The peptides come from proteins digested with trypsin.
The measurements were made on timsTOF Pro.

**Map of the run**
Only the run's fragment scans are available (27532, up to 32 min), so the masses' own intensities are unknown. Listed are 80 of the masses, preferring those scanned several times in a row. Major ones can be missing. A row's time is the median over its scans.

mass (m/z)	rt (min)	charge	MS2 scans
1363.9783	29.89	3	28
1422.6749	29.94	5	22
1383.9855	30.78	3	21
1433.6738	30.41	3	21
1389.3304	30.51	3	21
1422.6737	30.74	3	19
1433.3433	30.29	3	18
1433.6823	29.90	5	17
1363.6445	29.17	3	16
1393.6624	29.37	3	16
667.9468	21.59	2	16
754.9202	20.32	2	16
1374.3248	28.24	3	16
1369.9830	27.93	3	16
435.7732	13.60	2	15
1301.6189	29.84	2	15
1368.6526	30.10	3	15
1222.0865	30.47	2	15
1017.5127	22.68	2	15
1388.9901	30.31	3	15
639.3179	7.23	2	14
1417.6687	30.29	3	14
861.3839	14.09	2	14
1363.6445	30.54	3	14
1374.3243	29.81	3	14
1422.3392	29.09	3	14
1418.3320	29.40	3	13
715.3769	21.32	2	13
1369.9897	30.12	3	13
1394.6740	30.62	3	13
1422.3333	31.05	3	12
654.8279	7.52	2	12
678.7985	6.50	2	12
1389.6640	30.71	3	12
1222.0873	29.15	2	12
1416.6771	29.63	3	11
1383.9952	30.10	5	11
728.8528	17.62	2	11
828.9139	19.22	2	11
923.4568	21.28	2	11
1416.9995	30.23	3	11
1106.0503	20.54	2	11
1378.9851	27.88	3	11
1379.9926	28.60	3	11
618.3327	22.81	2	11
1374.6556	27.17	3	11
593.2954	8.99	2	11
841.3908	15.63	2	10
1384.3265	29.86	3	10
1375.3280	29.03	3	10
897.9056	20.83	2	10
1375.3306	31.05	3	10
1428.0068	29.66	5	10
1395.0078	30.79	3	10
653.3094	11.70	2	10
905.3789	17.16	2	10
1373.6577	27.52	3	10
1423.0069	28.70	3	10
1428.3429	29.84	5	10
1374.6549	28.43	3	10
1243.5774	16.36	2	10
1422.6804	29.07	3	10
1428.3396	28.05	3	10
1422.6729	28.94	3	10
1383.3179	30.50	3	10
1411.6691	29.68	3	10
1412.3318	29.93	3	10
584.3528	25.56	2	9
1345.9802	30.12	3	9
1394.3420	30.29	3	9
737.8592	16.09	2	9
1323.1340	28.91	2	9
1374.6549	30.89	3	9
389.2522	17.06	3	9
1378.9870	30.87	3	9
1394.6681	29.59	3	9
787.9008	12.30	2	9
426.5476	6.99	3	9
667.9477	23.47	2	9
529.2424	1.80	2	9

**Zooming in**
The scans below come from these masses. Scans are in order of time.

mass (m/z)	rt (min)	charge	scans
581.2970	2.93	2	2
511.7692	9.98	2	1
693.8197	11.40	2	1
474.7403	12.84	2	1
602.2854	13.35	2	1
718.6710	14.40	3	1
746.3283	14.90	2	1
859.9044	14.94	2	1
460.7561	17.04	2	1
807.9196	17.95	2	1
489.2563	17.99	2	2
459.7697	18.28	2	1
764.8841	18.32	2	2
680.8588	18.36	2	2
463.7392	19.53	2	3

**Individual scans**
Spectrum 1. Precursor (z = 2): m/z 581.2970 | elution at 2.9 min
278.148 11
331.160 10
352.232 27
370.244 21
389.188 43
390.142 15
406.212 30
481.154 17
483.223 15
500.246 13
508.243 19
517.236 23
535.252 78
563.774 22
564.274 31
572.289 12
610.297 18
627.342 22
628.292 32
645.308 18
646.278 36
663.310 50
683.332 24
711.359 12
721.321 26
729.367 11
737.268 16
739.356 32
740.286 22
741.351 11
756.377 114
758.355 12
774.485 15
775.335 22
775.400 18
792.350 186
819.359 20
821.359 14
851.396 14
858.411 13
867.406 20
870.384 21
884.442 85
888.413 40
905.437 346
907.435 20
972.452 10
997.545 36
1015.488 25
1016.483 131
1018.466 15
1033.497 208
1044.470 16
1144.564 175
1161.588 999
Candidate peptides:
* KQLEQEQMK	firm, 99%
Explained peaks:
- y2, 278.148
- b3-H2O, 352.232
- b3, 370.244
- y3-NH3, 389.188
- y3, 406.212
- b8^2, 508.243
- y4-H2O, 517.236
- y4, 535.252
- parent-H2O^2, 572.289
- b5, 627.342
- y5-H2O, 645.308
- y5-NH3, 646.278
- y5, 663.310
- b6-NH3, 739.356
- b6, 756.377
- y6-NH3, 775.335
- y6, 792.350
- b7-NH3, 867.406
- b7, 884.442
- y7-NH3, 888.413
- y7, 905.437
- b8, 1015.488
- y8-NH3, 1016.483
- y8, 1033.497
- parent, 1161.588

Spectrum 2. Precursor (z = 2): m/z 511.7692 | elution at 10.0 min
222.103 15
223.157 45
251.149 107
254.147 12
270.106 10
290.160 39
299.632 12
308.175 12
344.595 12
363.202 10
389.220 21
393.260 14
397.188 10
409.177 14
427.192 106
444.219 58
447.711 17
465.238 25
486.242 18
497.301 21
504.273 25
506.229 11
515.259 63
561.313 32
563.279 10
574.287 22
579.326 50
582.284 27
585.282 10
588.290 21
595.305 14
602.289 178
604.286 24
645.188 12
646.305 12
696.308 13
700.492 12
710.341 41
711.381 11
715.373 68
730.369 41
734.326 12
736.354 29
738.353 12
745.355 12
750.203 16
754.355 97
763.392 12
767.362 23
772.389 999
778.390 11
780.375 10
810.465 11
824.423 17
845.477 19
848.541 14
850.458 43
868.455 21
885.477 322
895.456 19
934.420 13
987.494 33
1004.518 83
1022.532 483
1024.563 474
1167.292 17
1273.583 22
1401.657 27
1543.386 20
Candidate peptides:
* HLGLSAPGDR	firm, 99%
Explained peaks:
- a2, 223.157
- b2, 251.149
- int. PGD, 270.106
- b3-H2O, 290.160
- b3, 308.175
- y4-NH3, 427.192
- y4, 444.219
- y5, 515.259
- b6-H2O, 561.313
- b6, 579.326
- y6, 602.289
- y7, 715.373
- y8, 772.389
- y9-NH3, 868.455
- y9, 885.477
- parent, 1022.532

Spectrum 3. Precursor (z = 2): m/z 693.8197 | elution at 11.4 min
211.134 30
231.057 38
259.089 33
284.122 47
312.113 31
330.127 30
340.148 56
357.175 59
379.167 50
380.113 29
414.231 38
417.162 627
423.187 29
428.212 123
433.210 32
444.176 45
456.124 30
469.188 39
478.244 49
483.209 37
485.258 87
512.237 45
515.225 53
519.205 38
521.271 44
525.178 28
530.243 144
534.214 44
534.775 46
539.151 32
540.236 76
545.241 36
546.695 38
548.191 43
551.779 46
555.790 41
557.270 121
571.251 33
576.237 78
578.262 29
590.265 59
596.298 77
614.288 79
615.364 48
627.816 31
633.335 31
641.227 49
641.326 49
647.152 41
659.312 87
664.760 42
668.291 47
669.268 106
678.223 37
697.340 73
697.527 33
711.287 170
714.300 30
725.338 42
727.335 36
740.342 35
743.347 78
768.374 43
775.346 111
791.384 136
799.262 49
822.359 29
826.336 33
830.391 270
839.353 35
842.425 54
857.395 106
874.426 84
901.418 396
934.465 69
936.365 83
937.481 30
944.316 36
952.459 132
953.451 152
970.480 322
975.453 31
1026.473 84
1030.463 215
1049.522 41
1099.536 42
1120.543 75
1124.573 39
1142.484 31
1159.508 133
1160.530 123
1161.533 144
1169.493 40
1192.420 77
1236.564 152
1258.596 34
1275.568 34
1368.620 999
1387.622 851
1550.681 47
Candidate peptides:
* QVEEAGDKLPADD	firm, 99%
Explained peaks:
- y2-H2O, 231.057
- int. PAD, 284.122
- int. EEA, 330.127
- b3-NH3, 340.148
- b3, 357.175
- int. GDKL, 414.231
- y4, 417.162
- b4-NH3, 469.188
- y5-H2O, 512.237
- y5, 530.243
- y11-H2O^2, 571.251
- b7-H2O, 711.287
- y8, 830.391
- b8, 857.395
- y9, 901.418
- b9-H2O, 952.459
- b9-NH3, 953.451
- b9, 970.480
- y10, 1030.463
- b10-H2O, 1049.522
- y11-NH3, 1142.484
- y11, 1159.508
- b12-NH3, 1236.564

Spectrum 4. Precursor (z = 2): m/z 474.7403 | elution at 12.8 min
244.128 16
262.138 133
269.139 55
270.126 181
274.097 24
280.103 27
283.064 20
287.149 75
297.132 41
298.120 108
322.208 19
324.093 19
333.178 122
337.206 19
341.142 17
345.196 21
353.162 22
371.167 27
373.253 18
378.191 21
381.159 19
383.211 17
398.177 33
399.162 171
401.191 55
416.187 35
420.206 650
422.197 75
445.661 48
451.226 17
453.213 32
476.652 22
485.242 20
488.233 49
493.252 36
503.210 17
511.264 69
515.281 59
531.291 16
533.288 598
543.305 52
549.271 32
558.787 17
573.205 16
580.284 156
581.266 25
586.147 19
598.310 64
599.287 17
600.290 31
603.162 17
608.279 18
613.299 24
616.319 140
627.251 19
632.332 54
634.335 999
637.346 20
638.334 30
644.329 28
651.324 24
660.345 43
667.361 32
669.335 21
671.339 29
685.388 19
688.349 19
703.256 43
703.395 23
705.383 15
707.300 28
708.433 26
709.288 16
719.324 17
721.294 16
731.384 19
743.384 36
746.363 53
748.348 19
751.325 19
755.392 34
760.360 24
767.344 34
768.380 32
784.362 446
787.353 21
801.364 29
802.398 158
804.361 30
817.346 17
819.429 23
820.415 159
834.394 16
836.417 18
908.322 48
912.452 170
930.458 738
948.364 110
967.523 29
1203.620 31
Candidate peptides:
* QWTLSADK	firm, 99%
Explained peaks:
- y2-H2O, 244.128
- y2, 262.138
- a2, 287.149
- b2-H2O, 297.132
- b2-NH3, 298.120
- y3, 333.178
- b3-H2O, 398.177
- b3-NH3, 399.162
- b3, 416.187
- y4, 420.206
- b4-H2O, 511.264
- y5-H2O, 515.281
- y5, 533.288
- b5-NH3, 599.287
- y6-H2O, 616.319
- y6, 634.335
- b6-H2O, 669.335
- b7-H2O, 784.362
- y7-H2O, 802.398
- y7, 820.415

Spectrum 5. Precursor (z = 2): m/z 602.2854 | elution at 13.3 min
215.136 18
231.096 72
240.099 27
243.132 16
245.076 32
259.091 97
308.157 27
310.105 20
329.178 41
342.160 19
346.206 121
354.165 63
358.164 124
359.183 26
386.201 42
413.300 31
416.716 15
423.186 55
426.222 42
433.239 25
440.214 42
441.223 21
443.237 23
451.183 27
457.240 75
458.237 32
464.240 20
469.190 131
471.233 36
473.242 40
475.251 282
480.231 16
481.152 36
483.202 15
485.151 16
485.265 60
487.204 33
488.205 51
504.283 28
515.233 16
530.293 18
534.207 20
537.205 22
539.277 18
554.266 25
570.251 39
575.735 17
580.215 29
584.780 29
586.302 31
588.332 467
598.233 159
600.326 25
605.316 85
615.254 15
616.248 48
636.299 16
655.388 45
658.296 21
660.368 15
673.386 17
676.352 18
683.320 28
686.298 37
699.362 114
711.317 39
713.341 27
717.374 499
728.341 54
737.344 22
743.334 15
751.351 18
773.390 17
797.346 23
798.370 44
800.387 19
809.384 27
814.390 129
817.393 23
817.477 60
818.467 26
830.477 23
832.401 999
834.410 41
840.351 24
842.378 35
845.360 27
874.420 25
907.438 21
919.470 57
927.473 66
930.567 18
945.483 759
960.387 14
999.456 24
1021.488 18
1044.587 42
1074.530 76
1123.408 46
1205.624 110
Candidate peptides:
* EELDEIEQAK	firm, 99%
Explained peaks:
- int. EL-CO, 215.136
- a2, 231.096
- int. EL, 243.132
- int. DE, 245.076
- b2, 259.091
- y3-NH3, 329.178
- y3, 346.206
- b3-H2O, 354.165
- y4-H2O, 457.240
- y8-H2O^2, 464.240
- b4-H2O, 469.190
- y8^2, 473.242
- y4, 475.251
- b4, 487.204
- y5, 588.332
- b5-H2O, 598.233
- b5, 616.248
- y6-H2O, 699.362
- b6-H2O, 711.317
- y6, 717.374
- y7-H2O, 814.390
- y7, 832.401
- b7-H2O, 840.351
- y8-H2O, 927.473
- y8, 945.483
- y9, 1074.530

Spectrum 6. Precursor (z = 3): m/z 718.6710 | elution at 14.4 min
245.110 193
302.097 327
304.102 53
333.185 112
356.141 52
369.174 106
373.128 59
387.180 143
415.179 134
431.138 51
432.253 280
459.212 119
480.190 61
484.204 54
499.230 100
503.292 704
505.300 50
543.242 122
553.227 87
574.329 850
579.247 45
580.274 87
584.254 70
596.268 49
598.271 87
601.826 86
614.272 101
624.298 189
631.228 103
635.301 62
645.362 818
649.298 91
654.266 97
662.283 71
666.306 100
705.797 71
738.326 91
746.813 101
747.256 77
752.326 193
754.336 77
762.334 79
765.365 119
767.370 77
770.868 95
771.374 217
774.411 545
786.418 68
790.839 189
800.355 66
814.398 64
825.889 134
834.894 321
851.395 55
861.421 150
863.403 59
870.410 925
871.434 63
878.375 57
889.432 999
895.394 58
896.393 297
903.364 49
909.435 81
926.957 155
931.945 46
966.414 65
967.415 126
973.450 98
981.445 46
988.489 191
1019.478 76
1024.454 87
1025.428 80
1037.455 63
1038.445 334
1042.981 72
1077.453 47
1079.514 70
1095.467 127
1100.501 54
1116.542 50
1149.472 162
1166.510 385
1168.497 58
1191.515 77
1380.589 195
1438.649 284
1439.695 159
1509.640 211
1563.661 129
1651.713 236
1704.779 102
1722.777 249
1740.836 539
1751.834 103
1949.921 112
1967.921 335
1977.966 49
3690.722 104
Candidate peptides:
* ADDIAQTHADQVDEAAAVTGR	firm, 98%
Explained peaks:
- b3, 302.097
- y3, 333.185
- b4, 415.179
- y4, 432.253
- y5, 503.292
- y6, 574.329
- b6-H2O, 596.268
- b6, 614.272
- y7, 645.362
- b14-NH3^2, 746.813
- y15^2, 770.868
- y8, 774.411
- b15^2, 790.839
- y16-H2O^2, 825.889
- y16^2, 834.894
- y17-H2O^2, 861.421
- y17^2, 870.410
- y9-H2O, 871.434
- y9, 889.432
- y18^2, 926.957
- b20-H2O^2, 981.445
- y10, 988.489
- b10, 1038.445
- y11, 1116.542
- b11-NH3, 1149.472
- b11, 1166.510
- b13, 1380.589
- y14, 1439.695
- b14, 1509.640
- b15-NH3, 1563.661
- b16, 1651.713
- b17, 1722.777
- y19-H2O, 1949.921
- y19, 1967.921

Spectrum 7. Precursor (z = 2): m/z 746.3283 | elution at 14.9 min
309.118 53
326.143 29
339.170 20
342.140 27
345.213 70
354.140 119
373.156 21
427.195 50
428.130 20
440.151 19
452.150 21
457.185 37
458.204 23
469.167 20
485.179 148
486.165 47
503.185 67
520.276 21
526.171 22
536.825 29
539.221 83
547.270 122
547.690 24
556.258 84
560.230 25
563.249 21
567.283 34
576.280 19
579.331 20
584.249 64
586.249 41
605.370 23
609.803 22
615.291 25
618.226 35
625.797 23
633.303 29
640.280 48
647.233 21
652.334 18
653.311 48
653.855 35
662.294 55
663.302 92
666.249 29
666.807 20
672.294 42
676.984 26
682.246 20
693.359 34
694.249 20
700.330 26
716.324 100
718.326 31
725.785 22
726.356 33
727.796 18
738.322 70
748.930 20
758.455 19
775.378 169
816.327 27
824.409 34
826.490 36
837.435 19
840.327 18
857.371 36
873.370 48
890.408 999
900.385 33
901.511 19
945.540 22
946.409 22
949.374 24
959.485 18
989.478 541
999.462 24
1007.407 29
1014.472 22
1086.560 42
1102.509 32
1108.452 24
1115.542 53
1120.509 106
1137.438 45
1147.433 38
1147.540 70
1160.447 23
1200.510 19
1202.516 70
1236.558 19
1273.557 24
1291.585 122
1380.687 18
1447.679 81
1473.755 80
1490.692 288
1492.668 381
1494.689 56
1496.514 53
Candidate peptides:
* EAGNMVDLDSDPTK	firm, 99%
Explained peaks:
- y3, 345.213
- b4-H2O, 354.140
- b5-H2O, 485.179
- b5-NH3, 486.165
- b5, 503.185
- y5, 547.270
- b6-H2O, 584.249
- y6, 662.294
- y7, 775.378
- y8-NH3, 873.370
- y8, 890.408
- y9, 989.478
- y10-H2O, 1102.509
- y10, 1120.509
- y12-H2O, 1273.557
- y12, 1291.585

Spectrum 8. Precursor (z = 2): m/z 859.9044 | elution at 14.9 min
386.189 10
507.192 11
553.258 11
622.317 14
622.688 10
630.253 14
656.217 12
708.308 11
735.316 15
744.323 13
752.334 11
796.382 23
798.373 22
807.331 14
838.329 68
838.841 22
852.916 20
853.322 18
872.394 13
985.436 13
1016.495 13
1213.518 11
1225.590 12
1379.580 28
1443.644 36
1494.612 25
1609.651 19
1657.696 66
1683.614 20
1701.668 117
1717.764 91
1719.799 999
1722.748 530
Candidate peptides: no peptide assigned

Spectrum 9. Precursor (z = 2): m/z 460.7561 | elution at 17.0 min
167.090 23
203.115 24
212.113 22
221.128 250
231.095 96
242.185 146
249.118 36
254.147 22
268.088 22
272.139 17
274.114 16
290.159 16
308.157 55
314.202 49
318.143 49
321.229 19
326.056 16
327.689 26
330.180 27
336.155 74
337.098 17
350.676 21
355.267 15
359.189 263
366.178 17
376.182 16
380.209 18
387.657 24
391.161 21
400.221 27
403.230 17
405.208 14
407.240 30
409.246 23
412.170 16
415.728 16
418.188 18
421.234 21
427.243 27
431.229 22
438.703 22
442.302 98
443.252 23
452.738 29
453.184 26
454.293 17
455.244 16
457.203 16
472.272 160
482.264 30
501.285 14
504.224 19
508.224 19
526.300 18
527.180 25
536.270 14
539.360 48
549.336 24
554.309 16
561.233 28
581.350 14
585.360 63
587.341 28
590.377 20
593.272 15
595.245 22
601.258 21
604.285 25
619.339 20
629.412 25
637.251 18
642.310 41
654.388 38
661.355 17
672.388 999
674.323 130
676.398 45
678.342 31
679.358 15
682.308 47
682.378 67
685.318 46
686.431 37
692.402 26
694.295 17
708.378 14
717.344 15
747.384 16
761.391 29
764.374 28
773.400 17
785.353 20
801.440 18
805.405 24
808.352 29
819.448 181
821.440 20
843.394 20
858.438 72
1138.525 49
Candidate peptides:
* TFSIIKPD	firm, 99%
Explained peaks:
- a2, 221.128
- y2, 231.095
- int. IK, 242.185
- b2, 249.118
- a3, 308.157
- int. SII, 314.202
- b3-H2O, 318.143
- y6-H2O^2, 327.689
- b3, 336.155
- int. IIK, 355.267
- y3, 359.189
- b4-H2O, 431.229
- y4-NH3, 455.244
- y4, 472.272
- y5, 585.360
- y6-H2O, 654.388
- y6, 672.388
- y7-H2O, 801.440
- y7, 819.448

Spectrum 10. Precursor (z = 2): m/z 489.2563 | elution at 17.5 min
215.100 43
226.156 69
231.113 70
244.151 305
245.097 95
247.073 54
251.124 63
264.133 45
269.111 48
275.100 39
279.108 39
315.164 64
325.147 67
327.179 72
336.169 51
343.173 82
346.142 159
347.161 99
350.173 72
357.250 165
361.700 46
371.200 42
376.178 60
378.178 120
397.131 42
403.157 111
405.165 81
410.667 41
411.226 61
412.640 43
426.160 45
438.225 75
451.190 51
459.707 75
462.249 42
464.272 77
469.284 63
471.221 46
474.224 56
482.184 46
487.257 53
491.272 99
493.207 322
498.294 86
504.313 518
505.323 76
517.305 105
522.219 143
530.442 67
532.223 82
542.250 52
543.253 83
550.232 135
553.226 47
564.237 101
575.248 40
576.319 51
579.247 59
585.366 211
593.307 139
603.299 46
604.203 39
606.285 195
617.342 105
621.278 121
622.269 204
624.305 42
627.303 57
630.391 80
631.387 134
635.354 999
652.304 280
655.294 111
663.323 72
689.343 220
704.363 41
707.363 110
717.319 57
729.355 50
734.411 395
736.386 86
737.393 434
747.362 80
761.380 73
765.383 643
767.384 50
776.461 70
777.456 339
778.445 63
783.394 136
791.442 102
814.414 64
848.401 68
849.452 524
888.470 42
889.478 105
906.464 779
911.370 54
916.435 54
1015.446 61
Candidate peptides:
* AGDVMFIPK	fair, 75%
Explained peaks:
- y2-H2O, 226.156
- y4-NH3^2, 244.151
- b4-H2O, 325.147
- int. DVM, 346.142
- y3, 357.250
- int. DVMF, 493.207
- y4, 504.313
- b6, 621.278
- y5, 635.354
- y7, 849.452
- y8-H2O, 888.470
- y8, 906.464

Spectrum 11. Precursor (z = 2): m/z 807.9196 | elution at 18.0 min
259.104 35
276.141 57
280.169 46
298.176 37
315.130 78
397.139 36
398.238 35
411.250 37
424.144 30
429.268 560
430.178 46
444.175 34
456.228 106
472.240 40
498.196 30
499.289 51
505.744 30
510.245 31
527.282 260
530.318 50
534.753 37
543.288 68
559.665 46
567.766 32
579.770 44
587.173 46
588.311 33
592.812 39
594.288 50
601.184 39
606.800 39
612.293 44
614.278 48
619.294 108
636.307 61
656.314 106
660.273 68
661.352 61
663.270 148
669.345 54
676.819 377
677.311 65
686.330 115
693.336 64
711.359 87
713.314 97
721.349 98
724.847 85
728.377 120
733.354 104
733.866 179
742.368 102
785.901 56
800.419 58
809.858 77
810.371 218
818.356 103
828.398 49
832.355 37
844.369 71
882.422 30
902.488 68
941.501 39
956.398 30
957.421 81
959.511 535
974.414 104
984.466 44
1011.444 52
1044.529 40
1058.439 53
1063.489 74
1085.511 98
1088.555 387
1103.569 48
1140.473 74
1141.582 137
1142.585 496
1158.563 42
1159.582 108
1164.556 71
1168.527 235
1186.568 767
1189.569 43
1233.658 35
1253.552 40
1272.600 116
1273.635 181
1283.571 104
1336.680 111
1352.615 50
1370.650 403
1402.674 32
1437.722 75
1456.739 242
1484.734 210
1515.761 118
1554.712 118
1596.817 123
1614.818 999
Candidate peptides:
* VLENAEGDRTTPSII	firm, 99%
Explained peaks:
- int. PSI, 298.176
- int. ENA, 315.130
- y4, 429.268
- a5, 499.289
- b5, 527.282
- y5, 530.318
- b10-NH3^2, 534.753
- b6, 656.314
- b13-H2O^2, 676.819
- b13-NH3^2, 677.311
- y13-NH3^2, 693.336
- b14-H2O^2, 733.354
- b14-NH3^2, 733.866
- b14^2, 742.368
- b8-H2O, 810.371
- y8, 902.488
- y9-H2O, 941.501
- y9, 959.511
- b9, 984.466
- b10, 1085.511
- y10, 1088.555
- y11-H2O, 1141.582
- a11, 1158.563
- y11, 1159.582
- b11, 1186.568
- y12, 1273.635
- b13, 1370.650
- y13, 1402.674
- y14, 1515.761
- parent, 1614.818

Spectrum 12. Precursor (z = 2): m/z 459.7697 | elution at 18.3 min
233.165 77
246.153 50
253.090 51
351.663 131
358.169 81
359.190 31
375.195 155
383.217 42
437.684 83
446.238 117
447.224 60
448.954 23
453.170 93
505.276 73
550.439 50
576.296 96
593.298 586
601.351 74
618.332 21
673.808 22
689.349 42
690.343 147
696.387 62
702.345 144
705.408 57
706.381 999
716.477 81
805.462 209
Candidate peptides:
* LVLFAAER	firm, 99%
Explained peaks:
- y3-NH3, 358.169
- y3, 375.195
- y5, 593.298
- y6-NH3, 689.349
- y6, 706.381

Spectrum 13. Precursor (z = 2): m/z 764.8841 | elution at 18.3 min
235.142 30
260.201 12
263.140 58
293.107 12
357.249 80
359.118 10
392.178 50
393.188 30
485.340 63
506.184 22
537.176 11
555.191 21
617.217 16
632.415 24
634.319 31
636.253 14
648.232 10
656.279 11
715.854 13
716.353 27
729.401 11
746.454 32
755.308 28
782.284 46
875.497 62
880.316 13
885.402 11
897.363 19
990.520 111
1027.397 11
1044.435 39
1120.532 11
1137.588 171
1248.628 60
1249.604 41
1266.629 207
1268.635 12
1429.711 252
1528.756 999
Candidate peptides: unassigned

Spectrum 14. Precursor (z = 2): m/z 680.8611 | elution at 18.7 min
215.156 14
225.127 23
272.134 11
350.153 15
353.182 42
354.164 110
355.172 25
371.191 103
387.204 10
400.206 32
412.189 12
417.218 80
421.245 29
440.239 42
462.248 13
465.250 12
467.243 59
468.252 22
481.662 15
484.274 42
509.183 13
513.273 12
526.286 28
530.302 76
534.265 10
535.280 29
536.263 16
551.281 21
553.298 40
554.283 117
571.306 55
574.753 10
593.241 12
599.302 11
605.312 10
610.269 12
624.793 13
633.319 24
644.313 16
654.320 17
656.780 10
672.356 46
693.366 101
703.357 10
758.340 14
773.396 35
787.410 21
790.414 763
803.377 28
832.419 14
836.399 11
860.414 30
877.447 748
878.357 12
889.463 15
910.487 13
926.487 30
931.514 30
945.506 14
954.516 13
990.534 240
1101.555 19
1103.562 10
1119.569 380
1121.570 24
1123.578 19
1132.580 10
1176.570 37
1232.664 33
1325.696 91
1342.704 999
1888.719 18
Candidate peptides:
* QIELSPYLQNR	firm, 99%
Explained peaks:
- y2-NH3, 272.134
- b3-H2O, 353.182
- b3-NH3, 354.164
- b3, 371.191
- y6-NH3^2, 387.204
- y3, 417.218
- b4-NH3, 467.243
- b4, 484.274
- y4-NH3, 513.273
- y4, 530.302
- y9-H2O^2, 551.281
- b5-H2O, 553.298
- b5-NH3, 554.283
- b5, 571.306
- parent-NH3^2, 672.356
- y5, 693.366
- y6-NH3, 773.396
- y6, 790.414
- y7-NH3, 860.414
- y7, 877.447
- b8-H2O, 926.487
- y8, 990.534
- y9-H2O, 1101.555
- y9, 1119.569
- y10, 1232.664

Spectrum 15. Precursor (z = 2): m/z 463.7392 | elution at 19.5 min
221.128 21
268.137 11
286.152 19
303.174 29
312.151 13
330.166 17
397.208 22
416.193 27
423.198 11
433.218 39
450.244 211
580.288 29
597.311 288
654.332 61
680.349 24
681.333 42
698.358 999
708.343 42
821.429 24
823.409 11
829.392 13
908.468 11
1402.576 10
Candidate peptides:
* DITFFQR	firm, 99%
Explained peaks:
- y2-NH3, 286.152
- y2, 303.174
- b3-H2O, 312.151
- b3, 330.166
- int. FFQ, 423.198
- y3-NH3, 433.218
- y3, 450.244
- y4-NH3, 580.288
- y4, 597.311
- y5-H2O, 680.349
- y5-NH3, 681.333
- y5, 698.358

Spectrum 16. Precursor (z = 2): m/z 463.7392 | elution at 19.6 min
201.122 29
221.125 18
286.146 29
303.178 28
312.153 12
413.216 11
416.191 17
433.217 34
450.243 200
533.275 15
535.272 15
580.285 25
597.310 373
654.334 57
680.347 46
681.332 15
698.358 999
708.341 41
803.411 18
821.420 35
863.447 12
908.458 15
Same precursor as scan 15 and at about the same time. Shared peaks include that scan's y2, y3, y4 and y5.
Candidate peptides:
* DITFFQR	firm, 99%
Explained peaks:
- a2, 201.122
- y2-NH3, 286.146
- y2, 303.178
- b3-H2O, 312.153
- y3-NH3, 433.217
- y3, 450.243
- y4-NH3, 580.285
- y4, 597.310
- y5-H2O, 680.347
- y5-NH3, 681.332
- y5, 698.358

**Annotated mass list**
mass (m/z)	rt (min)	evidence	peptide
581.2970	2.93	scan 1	KQLEQEQMK
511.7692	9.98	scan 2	HLGLSAPGDR
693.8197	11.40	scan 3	QVEEAGDKLPADD
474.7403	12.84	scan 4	QWTLSADK
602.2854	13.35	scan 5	EELDEIEQAK
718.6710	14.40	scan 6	ADDIAQTHADQVDEAAAVTGR
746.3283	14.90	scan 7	EAGNMVDLDSDPTK
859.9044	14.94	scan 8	unknown
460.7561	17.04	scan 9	TFSIIKPD
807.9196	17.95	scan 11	VLENAEGDRTTPSII
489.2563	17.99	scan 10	AGDVMFIPK (uncertain)
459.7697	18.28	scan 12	LVLFAAER
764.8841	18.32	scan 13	unknown
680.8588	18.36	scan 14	QIELSPYLQNR
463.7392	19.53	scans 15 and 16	DITFFQR